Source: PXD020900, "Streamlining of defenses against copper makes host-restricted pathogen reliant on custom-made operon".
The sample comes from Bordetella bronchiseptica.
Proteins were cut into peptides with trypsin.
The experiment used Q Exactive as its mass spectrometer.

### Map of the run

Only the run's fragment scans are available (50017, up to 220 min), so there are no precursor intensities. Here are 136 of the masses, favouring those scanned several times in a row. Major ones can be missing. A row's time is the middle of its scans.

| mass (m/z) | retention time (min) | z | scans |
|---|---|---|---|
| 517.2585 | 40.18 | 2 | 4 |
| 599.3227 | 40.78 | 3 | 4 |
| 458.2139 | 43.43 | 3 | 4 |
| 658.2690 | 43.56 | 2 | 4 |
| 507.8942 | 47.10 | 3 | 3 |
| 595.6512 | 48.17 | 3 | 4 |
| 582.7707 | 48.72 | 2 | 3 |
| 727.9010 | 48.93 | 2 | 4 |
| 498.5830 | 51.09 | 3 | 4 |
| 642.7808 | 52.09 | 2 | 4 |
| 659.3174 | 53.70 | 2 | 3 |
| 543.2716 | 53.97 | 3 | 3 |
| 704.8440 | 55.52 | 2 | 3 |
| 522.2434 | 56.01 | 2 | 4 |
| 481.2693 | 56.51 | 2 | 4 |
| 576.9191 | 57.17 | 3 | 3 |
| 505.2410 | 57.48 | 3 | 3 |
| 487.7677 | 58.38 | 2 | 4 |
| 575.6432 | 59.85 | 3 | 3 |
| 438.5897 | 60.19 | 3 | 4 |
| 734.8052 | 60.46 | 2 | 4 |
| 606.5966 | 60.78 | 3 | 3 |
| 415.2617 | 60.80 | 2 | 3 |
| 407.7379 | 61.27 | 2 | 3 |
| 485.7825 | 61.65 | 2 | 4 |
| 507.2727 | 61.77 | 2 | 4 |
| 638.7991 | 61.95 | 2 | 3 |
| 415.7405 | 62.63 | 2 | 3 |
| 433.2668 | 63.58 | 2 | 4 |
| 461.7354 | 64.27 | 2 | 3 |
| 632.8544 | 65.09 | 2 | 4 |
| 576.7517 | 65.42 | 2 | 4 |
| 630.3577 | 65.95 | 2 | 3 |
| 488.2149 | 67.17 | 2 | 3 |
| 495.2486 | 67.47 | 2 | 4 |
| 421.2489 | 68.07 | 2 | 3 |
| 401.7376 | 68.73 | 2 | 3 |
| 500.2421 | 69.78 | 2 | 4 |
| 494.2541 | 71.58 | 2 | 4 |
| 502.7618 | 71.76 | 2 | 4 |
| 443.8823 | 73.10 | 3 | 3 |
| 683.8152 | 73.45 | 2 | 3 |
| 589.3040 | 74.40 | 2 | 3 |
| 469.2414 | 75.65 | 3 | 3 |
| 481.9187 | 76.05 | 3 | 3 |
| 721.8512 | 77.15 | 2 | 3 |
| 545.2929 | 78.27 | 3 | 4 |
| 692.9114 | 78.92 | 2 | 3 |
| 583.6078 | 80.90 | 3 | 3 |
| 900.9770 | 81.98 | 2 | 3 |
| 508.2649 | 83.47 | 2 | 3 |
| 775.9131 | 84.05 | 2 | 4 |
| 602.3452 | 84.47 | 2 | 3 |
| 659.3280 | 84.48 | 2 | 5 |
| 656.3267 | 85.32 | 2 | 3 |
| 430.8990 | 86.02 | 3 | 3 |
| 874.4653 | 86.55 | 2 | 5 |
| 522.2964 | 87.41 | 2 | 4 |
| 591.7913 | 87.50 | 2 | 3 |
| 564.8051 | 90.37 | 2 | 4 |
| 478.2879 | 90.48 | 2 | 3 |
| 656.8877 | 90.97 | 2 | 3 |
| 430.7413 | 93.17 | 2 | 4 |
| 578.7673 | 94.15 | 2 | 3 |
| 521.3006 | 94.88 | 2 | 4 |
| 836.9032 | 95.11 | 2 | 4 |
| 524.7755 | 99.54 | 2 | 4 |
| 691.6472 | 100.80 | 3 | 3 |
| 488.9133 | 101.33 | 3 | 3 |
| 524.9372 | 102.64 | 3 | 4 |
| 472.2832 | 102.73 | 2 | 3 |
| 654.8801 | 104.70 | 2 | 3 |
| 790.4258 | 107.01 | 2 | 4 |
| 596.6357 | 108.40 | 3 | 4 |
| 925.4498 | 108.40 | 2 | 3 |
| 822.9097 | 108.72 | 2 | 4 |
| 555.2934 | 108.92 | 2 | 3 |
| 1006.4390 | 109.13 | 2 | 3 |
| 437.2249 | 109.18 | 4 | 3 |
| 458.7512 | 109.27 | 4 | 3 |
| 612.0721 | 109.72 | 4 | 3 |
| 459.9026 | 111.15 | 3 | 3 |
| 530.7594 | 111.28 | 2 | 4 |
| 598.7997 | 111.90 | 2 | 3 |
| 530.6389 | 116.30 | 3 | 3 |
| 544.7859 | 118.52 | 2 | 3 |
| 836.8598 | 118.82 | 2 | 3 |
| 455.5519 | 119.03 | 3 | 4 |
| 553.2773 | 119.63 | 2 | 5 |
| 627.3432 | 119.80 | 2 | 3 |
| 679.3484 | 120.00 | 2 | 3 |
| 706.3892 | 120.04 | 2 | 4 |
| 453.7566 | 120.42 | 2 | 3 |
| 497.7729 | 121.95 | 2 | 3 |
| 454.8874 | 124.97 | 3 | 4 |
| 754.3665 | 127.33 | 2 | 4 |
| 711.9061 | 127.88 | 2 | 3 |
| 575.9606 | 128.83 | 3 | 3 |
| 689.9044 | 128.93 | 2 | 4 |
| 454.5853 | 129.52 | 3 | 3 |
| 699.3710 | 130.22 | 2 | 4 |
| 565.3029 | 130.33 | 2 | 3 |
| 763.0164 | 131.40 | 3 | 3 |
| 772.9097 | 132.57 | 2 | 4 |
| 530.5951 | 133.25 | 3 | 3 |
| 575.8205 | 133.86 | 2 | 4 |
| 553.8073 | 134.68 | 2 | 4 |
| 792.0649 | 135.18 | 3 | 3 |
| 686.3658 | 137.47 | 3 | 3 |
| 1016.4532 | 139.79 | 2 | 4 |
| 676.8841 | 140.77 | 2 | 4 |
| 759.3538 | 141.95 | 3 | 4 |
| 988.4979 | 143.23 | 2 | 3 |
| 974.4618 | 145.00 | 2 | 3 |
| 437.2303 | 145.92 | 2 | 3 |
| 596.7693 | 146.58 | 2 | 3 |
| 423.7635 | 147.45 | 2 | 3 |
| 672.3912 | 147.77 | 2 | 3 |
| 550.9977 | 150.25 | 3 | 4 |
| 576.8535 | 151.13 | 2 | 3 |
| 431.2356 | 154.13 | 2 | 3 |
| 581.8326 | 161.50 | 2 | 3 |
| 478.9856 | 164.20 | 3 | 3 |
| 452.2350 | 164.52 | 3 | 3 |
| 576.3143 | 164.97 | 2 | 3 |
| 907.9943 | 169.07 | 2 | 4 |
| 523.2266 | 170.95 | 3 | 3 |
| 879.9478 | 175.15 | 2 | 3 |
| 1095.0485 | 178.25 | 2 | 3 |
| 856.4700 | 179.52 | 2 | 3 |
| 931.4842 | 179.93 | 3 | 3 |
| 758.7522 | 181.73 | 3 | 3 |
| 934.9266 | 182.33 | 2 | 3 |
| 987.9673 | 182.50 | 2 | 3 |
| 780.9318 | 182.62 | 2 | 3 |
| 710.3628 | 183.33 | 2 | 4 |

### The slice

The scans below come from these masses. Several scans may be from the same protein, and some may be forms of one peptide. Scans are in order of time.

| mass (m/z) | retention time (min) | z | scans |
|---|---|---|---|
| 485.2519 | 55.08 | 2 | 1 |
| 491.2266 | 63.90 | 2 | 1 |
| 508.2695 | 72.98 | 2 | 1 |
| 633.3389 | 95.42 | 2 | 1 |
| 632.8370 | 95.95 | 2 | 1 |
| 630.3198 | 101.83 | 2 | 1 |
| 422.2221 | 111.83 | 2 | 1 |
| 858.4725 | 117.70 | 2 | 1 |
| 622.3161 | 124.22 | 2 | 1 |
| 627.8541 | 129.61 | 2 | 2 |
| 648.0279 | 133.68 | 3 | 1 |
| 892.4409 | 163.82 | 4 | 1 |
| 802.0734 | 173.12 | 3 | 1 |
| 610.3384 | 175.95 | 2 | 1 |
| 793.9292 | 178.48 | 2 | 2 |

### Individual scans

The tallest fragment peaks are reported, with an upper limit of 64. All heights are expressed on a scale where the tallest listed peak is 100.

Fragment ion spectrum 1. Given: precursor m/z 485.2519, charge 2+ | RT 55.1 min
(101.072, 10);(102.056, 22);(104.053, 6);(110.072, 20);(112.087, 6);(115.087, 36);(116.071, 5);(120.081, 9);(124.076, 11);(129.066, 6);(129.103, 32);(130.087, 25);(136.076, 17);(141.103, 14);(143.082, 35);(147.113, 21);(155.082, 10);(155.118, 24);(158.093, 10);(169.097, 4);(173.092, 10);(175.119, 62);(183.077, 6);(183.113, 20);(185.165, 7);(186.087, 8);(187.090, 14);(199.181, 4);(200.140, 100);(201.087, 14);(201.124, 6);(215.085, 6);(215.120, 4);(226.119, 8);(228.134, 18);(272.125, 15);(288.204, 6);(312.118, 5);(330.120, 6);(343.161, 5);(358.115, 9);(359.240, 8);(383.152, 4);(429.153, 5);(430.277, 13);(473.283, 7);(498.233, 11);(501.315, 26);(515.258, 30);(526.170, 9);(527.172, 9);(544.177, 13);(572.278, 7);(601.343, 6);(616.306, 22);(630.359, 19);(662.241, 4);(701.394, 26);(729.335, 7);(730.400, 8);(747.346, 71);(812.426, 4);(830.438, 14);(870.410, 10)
Marked peaks: nothing assigned
Candidate: unknown

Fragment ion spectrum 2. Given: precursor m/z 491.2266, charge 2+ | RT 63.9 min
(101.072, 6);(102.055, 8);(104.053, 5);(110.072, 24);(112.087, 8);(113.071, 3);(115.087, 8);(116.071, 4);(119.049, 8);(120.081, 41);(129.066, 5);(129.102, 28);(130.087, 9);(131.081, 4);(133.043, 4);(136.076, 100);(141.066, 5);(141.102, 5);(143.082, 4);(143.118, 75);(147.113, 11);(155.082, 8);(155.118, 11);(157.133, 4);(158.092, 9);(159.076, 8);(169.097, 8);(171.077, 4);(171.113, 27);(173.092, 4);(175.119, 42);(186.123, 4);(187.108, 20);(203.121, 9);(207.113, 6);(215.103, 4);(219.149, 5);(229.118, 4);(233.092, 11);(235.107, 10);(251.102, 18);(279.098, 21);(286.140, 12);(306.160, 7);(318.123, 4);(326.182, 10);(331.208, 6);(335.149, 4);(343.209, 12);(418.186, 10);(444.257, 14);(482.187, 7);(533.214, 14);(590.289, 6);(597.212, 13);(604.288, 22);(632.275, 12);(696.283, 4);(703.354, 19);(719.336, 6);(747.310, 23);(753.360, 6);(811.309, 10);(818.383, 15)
Marked peaks: y1 175.119, y3 343.209, y4 444.257, y5 604.288, y6 703.354, y7 818.383, b2 279.098, y1-17 158.092, y3-17 326.182, a2 251.102, immonium R-17 112.087, immonium C(cam) 133.043, immonium Y 136.076
Candidate: YDVC[Carbamidomethyl]TPAR (0.99)
Protein: Proline iminopeptidase (pip, A0ABR4R9I8)
Another precursor seems to contribute: GLDVDM[Oxidation]C[Carbamidomethyl]R [z=2] - b2 171.113, b3 286.140, y2 335.149, y3 482.187, y4 597.212, y5 696.283, y6 811.309

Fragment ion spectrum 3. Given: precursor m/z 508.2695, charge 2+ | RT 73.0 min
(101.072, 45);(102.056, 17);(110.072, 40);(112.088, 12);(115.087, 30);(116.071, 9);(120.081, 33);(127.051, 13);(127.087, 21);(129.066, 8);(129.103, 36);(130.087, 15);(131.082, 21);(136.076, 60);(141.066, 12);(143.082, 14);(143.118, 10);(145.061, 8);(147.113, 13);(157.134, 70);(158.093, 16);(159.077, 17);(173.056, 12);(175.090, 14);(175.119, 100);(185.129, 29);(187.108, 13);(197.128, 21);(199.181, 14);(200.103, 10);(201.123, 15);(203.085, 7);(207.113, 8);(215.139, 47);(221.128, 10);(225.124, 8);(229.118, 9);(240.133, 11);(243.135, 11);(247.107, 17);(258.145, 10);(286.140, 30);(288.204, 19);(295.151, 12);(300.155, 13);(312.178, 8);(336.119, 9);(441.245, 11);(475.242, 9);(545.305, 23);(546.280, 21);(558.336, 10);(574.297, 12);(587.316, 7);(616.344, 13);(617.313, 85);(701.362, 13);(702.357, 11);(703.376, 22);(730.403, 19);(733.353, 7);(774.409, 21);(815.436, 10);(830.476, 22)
Marked peaks: y1 175.119, y2 312.178, y3 475.242, y4 546.280, y5 617.313, y6 730.403, b2 173.056, b3 286.140, y1-17 158.093, y2-17 295.151, a2 145.061, a3 258.145, immonium H 110.072, immonium R-17 112.088, immonium Y 136.076
Candidate: GDLIAAYHR (0.99)
Protein: Proline iminopeptidase (pip, A0ABR4R9I8)

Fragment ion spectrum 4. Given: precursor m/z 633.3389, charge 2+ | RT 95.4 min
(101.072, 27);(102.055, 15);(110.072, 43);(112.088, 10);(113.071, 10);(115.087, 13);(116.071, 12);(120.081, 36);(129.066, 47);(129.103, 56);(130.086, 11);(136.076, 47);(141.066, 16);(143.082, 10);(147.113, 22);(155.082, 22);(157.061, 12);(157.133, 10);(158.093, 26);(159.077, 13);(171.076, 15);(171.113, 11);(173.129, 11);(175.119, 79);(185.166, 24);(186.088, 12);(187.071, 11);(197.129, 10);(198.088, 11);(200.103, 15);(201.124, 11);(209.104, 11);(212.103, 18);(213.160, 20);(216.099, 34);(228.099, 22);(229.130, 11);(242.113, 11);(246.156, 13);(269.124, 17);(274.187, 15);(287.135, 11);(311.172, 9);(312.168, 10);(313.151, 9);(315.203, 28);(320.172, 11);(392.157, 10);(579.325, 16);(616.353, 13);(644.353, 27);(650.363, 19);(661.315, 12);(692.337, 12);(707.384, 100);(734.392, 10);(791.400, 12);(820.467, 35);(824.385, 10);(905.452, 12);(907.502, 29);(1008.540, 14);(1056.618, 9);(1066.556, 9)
Marked peaks: y1 175.119, y2 246.156, y5 579.325, y6 650.363, y7 707.384, y8 820.467, y9 907.502, y10 1008.540, b2 129.066, b3 200.103, y1-17 158.093, y2-17 229.130, a2 101.072, internal-GAG 186.088, internal-GAGT 287.135, immonium R-17 112.088, immonium Y 136.076
Candidate: AGAGTSIGAAYVAR selected as M+1 (0.99)
Protein: Tripartite tricarboxylate transporter family receptor (L490_1700, A0ABR4RDL8)

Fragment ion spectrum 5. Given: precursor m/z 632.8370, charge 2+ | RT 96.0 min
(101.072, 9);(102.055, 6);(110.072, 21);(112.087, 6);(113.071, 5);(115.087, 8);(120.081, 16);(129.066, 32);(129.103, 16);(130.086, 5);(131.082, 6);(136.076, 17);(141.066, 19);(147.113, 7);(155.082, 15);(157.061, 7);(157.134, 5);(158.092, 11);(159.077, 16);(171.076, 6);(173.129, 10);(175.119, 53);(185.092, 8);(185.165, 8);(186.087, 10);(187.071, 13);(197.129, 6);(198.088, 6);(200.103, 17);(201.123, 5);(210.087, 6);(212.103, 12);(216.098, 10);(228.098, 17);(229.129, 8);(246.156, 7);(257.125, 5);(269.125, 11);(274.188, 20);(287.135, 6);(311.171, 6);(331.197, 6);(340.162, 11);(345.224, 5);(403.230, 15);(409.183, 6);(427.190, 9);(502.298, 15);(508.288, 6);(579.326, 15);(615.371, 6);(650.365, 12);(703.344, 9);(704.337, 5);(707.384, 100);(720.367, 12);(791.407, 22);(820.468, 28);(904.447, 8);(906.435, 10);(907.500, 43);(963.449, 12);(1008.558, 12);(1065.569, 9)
Marked peaks: y1 175.119, y2 246.156, y3 345.224, y4 508.288, y5 579.326, y6 650.365, y7 707.384, y8 820.468, y9 907.500, y11 1065.569, b2 129.066, b3 200.103, b4 257.125, y1-17 158.092, y2-17 229.129, b5-18 340.162, b6-18 427.190, a2 101.072, internal-GT-28 131.082, internal-GT-18 141.066, internal-GT 159.077, internal-SI-28 173.129, internal-GAG 186.087, internal-SI 201.123, internal-GAGT 287.135, immonium R-17 112.087, immonium Y 136.076
Candidate: AGAGTSIGAAYVAR (0.99)
Protein: Tripartite tricarboxylate transporter family receptor (L490_1700, A0ABR4RDL8)

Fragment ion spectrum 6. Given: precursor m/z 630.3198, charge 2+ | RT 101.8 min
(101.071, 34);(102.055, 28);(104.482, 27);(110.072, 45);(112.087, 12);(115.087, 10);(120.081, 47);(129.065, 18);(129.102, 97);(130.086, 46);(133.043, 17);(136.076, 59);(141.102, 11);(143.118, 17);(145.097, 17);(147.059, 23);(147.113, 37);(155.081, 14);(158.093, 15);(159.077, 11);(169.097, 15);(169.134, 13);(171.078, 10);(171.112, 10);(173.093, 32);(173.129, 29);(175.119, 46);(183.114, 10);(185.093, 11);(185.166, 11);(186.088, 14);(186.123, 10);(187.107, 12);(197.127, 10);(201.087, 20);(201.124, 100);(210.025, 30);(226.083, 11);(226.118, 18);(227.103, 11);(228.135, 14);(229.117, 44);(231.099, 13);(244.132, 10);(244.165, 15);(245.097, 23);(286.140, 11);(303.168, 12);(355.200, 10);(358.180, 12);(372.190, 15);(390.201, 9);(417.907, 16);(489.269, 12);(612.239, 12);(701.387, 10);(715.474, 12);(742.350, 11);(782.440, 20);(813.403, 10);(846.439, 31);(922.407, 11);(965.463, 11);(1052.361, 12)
Marked peaks: y1 147.113, y3 390.201, y4 489.269, y7 846.439, b2 229.117, b3 286.140, y1-18 129.102, y1-17 130.086, y2-17 244.132, y3-18 372.190, y7-64 782.440, a2 201.124, internal-PM[Oxidation]I 358.180, immonium Q 101.071, immonium E 102.055
Candidate: DLGQPM[Oxidation]IVENK (0.99)
Protein: Tripartite tricarboxylate transporter family receptor (L490_1700, A0ABR4RDL8)

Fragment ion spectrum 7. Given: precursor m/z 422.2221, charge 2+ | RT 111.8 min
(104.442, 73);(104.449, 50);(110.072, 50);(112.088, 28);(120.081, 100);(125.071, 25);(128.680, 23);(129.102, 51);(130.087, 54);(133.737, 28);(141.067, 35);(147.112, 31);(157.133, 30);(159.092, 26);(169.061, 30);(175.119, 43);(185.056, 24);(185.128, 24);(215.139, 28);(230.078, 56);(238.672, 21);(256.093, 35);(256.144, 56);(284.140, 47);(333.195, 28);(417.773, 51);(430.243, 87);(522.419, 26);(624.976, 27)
Marked peaks: y1 147.112, y2 333.195, y3 430.243, b2 230.078, y1-18 129.102, y1-17 130.087, immonium W 159.092
Candidate: DNALPWK (0.60)
Protein: Dihydrofolate reductase (folA, A0ABR4RM45), if the peptide is right

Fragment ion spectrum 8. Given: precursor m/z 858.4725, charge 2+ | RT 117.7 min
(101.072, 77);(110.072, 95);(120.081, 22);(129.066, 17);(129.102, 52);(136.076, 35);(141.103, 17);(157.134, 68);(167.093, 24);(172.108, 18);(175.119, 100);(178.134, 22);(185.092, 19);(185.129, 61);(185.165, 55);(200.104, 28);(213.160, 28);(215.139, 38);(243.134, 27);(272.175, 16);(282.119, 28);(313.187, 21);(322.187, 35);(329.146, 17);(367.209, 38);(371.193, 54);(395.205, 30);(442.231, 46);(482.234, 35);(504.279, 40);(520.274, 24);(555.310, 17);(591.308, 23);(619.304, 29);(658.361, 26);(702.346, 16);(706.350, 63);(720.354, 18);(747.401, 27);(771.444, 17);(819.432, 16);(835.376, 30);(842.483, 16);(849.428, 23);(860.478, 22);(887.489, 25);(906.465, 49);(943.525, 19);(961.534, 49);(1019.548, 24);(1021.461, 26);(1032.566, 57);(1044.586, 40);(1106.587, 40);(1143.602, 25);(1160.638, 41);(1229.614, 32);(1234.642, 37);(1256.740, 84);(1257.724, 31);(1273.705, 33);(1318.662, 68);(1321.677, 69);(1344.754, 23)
Marked peaks: y1 175.119, y4 504.279, y5 619.304, y6 747.401, y7 860.478, y8 961.534, y9 1032.566, y10 1160.638, y11 1273.705, y12 1344.754, b2 243.134, b3 371.193, b4 442.231, b5 555.310, y7-18 842.483, y8-18 943.525, y10-17 1143.602, a2 215.139, internal-QAL 313.187, internal-EQA 329.146, immonium Q 101.072
Candidate: LEQALQATLKDETVR selected as M+1 (0.99)
Protein: Tripartite tricarboxylate transporter family receptor (L490_1700, A0ABR4RDL8)

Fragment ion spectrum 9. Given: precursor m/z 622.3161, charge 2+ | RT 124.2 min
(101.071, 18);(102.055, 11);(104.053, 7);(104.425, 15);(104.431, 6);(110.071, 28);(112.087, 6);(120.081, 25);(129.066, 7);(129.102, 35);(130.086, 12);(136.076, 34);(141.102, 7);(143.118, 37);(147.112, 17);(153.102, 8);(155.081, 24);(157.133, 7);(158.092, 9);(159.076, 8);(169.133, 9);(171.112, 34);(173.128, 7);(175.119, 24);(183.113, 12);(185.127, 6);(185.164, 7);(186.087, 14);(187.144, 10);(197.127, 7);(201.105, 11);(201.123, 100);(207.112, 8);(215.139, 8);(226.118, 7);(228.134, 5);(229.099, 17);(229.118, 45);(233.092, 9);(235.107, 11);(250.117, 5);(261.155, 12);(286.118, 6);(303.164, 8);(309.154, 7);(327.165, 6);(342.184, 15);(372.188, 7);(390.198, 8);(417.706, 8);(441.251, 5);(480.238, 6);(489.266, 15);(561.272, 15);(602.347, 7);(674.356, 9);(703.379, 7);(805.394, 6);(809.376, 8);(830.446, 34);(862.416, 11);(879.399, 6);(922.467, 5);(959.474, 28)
Compared with scan 6, the neutral mass is about 16.01 Da lighter. The peaks in common include that scan's b2, y1, y3 and y4. Moved by the same mass: that scan's y7 to 830.446.
Marked peaks: y1 147.112, y2 261.155, y3 390.198, y4 489.266, y5 602.347, y7 830.446, b2 229.118, y1-18 129.102, y1-17 130.086, y3-18 372.188, a2 201.123, internal-PMI 342.184, internal-PMIV 441.251, immonium Q 101.071, immonium E 102.055, immonium M 104.053
Candidate: DLGQPMIVENK (0.90)
Protein: Tripartite tricarboxylate transporter family receptor (L490_1700, A0ABR4RDL8)

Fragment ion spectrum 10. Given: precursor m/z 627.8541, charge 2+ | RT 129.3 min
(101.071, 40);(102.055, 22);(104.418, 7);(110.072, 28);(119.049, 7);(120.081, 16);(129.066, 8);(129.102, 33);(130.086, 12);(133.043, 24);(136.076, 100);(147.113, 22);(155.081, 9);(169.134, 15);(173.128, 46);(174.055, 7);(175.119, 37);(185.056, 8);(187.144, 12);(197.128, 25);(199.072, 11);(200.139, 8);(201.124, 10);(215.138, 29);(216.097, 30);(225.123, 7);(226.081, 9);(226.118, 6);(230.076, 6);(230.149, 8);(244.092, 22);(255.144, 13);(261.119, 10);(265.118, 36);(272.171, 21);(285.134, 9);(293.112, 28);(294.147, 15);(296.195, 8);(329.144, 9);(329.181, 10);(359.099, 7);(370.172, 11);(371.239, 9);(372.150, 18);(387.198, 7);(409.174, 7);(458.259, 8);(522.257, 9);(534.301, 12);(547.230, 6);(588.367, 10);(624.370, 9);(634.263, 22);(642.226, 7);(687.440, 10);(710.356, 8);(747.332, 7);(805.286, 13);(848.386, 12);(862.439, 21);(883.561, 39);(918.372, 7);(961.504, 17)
Marked peaks: y1 147.113, y5 588.367, y6 687.440, y8 883.561, b2 244.092, b3 372.150, y1-18 129.102, y1-17 130.086, b2-18 226.081, a2 216.097, immonium Q 101.071, immonium E 102.055
Candidate: NEQPVVSQLIK (0.99)
Protein: Tripartite tricarboxylate transporter family receptor (L490_1700, A0ABR4RDL8)
Another precursor seems to contribute: M[Oxidation]QHNDYILTLSC[Carbamidomethyl]PDR [z=3] - y1 175.119, y3 387.198, y4 547.230, y5 634.263, b5 642.226, b6 805.286, y7 848.386, b7 918.372

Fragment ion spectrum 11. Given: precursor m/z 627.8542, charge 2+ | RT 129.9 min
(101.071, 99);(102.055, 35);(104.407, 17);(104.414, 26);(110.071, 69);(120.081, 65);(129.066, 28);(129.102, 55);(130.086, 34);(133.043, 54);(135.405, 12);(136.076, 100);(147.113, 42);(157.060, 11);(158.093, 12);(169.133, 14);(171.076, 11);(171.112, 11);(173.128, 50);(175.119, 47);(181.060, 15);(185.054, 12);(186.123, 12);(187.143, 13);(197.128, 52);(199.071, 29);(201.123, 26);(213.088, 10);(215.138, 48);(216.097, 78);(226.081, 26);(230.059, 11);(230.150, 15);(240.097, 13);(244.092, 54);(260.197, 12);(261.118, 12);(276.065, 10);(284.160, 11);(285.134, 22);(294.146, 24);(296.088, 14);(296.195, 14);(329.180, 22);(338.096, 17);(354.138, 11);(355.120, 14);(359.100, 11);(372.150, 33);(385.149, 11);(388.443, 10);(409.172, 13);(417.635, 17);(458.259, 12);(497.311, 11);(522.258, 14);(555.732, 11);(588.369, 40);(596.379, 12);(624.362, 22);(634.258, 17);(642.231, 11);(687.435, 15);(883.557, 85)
The same precursor as scan 10. Recurring here: that scan's b2, b3, y1, y5, y6 and y8.
Marked peaks: y1 147.113, y2 260.197, y5 588.369, y6 687.435, y8 883.557, b2 244.092, b3 372.150, y1-18 129.102, y1-17 130.086, y9-18^2 497.311, b2-18 226.081, b3-18 354.138, b3-17 355.120, a2 216.097, internal-PVV 296.195, internal-SQL 329.180, immonium Q 101.071, immonium E 102.055
Candidate: NEQPVVSQLIK (0.99)
Protein: Tripartite tricarboxylate transporter family receptor (L490_1700, A0ABR4RDL8)

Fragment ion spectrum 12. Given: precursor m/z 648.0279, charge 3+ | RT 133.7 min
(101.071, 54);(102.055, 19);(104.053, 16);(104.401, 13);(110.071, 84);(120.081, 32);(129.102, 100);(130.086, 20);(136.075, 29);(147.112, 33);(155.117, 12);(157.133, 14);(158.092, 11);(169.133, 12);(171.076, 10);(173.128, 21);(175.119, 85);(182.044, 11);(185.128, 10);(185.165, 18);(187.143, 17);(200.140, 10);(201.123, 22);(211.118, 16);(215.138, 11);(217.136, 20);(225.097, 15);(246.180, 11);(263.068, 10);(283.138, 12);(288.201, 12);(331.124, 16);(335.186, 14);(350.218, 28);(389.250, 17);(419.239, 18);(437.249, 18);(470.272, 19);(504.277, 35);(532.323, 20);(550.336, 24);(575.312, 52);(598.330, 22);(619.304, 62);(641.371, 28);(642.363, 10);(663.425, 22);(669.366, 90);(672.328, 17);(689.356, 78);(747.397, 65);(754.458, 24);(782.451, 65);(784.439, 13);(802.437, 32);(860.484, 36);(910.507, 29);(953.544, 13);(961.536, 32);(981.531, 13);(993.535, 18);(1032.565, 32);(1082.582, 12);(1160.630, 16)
Marked peaks: y1 175.119, y4 504.277, y5 619.304, y6 747.397, y7 860.484, y8 961.536, y9 1032.565, y10 1160.630, b4 470.272, b5 598.330, b6 669.366, b6^2 335.186, b7 782.451, b8 910.507, b10 1082.582, y1-17 158.092, b2-17 211.118, a6 641.371, a7 754.458, immonium Q 101.071, immonium E 102.055
Candidate: ARLEQALQATLKDETVR (0.99)
Protein: Tripartite tricarboxylate transporter family receptor (L490_1700, A0ABR4RDL8)
Another precursor seems to contribute: LVHSIITNDM[Oxidation]LNGETIR [z=3] - y2 288.201, b3 350.218, y3 389.250, b4 437.249, b5 550.336, y5 575.312, y6 689.356, y7 802.437, b9 993.535

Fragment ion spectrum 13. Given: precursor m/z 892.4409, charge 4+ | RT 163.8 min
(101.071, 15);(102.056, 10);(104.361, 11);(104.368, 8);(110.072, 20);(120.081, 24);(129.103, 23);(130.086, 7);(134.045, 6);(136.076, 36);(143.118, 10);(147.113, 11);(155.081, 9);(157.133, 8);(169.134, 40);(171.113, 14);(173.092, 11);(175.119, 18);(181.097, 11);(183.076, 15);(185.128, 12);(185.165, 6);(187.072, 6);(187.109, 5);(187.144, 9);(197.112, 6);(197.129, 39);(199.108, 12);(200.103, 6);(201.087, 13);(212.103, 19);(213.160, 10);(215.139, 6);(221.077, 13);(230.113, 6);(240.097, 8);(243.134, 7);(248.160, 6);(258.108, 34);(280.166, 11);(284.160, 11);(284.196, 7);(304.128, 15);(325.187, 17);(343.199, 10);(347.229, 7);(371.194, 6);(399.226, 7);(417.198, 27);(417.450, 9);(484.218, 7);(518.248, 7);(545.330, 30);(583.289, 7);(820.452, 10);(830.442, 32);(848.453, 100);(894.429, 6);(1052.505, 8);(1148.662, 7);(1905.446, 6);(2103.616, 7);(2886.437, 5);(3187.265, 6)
Marked peaks: nothing assigned
Candidate: unassigned

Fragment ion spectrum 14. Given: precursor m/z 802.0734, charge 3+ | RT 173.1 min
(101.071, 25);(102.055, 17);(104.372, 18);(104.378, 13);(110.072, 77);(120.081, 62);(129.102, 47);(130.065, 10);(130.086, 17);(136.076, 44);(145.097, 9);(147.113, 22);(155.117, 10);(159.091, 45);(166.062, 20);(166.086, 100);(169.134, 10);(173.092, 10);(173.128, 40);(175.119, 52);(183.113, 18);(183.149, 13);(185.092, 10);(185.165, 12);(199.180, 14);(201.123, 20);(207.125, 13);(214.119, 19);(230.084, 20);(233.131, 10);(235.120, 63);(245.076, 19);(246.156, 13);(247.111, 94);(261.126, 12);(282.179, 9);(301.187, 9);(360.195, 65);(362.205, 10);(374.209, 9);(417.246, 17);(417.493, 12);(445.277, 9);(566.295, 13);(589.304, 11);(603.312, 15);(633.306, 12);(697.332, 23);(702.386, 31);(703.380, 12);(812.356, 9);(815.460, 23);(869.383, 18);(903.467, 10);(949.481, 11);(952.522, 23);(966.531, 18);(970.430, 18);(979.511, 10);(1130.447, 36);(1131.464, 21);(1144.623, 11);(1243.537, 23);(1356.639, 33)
Marked peaks: y1 175.119, y3 417.246, y5 603.312, y6 702.386, y7 815.460, y8 952.522, b2 201.123, b9 949.481, b12^2 633.306, b2-18 183.113, a2 173.128, immonium E 102.055, immonium H 110.072, immonium W 159.091
Candidate: SLPHASLENNTTWHLVADIER selected as M+1 (0.90)
Protein: Proline iminopeptidase (pip, A0ABR4R9I8)

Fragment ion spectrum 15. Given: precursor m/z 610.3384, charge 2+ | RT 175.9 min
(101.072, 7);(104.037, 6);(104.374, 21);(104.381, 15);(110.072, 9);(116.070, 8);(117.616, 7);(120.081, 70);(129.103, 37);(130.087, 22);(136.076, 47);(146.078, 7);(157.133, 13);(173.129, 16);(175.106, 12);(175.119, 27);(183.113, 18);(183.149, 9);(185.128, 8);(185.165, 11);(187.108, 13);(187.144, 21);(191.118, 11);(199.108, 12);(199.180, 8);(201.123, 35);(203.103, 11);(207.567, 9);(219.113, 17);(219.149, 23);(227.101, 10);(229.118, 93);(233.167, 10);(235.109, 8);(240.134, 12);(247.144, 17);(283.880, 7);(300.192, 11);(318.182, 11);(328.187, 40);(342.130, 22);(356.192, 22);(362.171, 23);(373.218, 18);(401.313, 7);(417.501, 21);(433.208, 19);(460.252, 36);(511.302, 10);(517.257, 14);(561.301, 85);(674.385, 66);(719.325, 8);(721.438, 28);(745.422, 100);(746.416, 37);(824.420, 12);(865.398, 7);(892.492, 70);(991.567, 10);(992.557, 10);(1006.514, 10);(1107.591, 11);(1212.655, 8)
Marked peaks: y1 175.119, y3 373.218, y4 460.252, y5 561.301, y6 674.385, y7 745.422, y8 892.492, y9 991.567, b2 229.118, b3 328.187, y3-17 356.192, a2 201.123, a3 300.192, internal-AI-28 157.133, internal-AI 185.128, internal-FA-28 191.118, internal-PT 199.108, internal-FA 219.113, internal-VF-28 219.149, internal-VF 247.144, internal-VFA 318.182, internal-DVF 362.171, internal-DVFA 433.208, immonium F 120.081
Candidate: IDVFAITSPTR (0.99)
Protein: Tripartite tricarboxylate transporter family receptor (L490_1700, A0ABR4RDL8)

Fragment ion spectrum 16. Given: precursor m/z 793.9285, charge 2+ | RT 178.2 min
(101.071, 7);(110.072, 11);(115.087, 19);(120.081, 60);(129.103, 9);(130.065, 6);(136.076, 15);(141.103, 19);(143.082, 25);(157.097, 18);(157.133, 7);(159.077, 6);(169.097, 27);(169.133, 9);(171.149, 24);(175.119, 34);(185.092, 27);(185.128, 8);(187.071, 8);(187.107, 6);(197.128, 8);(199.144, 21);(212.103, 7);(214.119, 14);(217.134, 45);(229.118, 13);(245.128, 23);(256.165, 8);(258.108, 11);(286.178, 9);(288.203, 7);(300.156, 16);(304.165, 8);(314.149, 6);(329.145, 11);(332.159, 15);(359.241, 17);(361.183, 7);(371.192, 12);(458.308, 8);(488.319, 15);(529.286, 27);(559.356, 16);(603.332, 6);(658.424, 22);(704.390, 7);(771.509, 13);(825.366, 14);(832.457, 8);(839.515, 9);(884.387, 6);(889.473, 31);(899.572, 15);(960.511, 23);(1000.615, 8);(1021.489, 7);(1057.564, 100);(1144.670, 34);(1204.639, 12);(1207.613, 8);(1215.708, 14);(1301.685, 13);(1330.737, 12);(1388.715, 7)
Marked peaks: y1 175.119, y4 488.319, y6 704.390, y8 832.457, y9 889.473, y10 960.511, y11 1057.564, y11^2 529.286, y12 1204.639, y13 1301.685, y14 1388.715, b2 199.144, b3 286.178, a2 171.149, internal-SPF-18 314.149, internal-SPF 332.159, immonium F 120.081
Candidate: VVSPFPAGGATDVLTR (0.99)
Protein: Tripartite tricarboxylate transporter family receptor (L490_1700, A0ABR4RDL8)
Another precursor seems to contribute: AALDASGTQIVTVAIR [z=2] - b2 143.082, b3 256.165, y2 288.203, y3 359.241, b4 371.192, y4 458.308, y5 559.356, y6 658.424, y7 771.509, y8 899.572, y9 1000.615, y11 1144.670, y12 1215.708, y13 1330.737

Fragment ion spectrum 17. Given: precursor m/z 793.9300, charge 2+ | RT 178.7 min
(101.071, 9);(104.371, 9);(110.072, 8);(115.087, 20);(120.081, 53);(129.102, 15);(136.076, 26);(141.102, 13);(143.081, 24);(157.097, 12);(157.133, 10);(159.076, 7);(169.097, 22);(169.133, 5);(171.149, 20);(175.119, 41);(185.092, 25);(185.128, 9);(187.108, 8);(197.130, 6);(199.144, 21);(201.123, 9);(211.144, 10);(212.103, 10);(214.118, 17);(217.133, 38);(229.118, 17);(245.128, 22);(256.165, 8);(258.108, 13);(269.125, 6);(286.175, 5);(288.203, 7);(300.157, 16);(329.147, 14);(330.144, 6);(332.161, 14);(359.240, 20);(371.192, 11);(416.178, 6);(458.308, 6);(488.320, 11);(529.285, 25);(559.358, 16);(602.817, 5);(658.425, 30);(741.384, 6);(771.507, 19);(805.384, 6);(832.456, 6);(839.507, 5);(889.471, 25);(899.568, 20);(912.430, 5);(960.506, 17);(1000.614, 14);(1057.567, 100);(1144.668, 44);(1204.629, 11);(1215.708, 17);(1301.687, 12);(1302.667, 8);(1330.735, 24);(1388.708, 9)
Same precursor as scan 16. Shared peaks include that scan's y8, y9, y10, y11, y11^2, y12, y13 and y14.
Marked peaks: y1 175.119, y4 488.320, y8 832.456, y9 889.471, y10 960.506, y11 1057.567, y11^2 529.285, y12 1204.629, y12^2 602.817, y13 1301.687, y14 1388.708, b2 199.144, b3 286.175, a2 171.149, internal-SPF 332.161, immonium F 120.081
Candidate: VVSPFPAGGATDVLTR (0.99)
Protein: Tripartite tricarboxylate transporter family receptor (L490_1700, A0ABR4RDL8)
Another precursor seems to contribute: AALDASGTQIVTVAIR [z=2] - b2 143.081, b3 256.165, y2 288.203, y3 359.240, b4 371.192, y4 458.308, y5 559.358, y6 658.425, y7 771.507, y8 899.568, y9 1000.614, y11 1144.668, y12 1215.708, y13 1330.735

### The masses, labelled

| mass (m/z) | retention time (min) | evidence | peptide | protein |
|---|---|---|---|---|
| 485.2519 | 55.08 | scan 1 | unknown | - |
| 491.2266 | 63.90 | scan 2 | YDVC[Carbamidomethyl]TPAR | pip |
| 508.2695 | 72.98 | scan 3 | GDLIAAYHR | pip |
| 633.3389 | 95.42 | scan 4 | AGAGTSIGAAYVAR selected as M+1 | Tripartite tricarboxylate transporter family receptor (A0ABR4RDL8) |
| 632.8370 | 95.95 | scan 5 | AGAGTSIGAAYVAR | Tripartite tricarboxylate transporter family receptor (A0ABR4RDL8) |
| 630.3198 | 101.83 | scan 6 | DLGQPM[Oxidation]IVENK | Tripartite tricarboxylate transporter family receptor (A0ABR4RDL8) |
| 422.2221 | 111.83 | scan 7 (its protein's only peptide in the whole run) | DNALPWK (uncertain) | folA, if the peptide is right (rests on one peptide) |
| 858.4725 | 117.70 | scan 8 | LEQALQATLKDETVR selected as M+1 | Tripartite tricarboxylate transporter family receptor (A0ABR4RDL8) |
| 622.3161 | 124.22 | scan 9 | DLGQPMIVENK | Tripartite tricarboxylate transporter family receptor (A0ABR4RDL8) |
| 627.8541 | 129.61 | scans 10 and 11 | NEQPVVSQLIK | Tripartite tricarboxylate transporter family receptor (A0ABR4RDL8) |
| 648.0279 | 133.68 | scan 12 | ARLEQALQATLKDETVR | Tripartite tricarboxylate transporter family receptor (A0ABR4RDL8) |
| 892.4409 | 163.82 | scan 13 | unknown | - |
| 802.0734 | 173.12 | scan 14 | SLPHASLENNTTWHLVADIER selected as M+1 | pip |
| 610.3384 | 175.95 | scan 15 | IDVFAITSPTR | Tripartite tricarboxylate transporter family receptor (A0ABR4RDL8) |
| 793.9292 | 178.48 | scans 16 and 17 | VVSPFPAGGATDVLTR | Tripartite tricarboxylate transporter family receptor (A0ABR4RDL8) |

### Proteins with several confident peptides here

- Scans 2, 3 and 14: 3 peptides of Proline iminopeptidase (pip, A0ABR4R9I8). These scans cover residues 72-92, 171-179 and 263-270 of its 315 residues.
- Scans 4, 5, 6, 8, 9, 10, 11, 12, 15, 16 and 17: 7 peptides of Tripartite tricarboxylate transporter family receptor (L490_1700, A0ABR4RDL8). These scans cover residues 33-48, 57-81, 217-227, 264-280 and 304-314 of its 321 residues.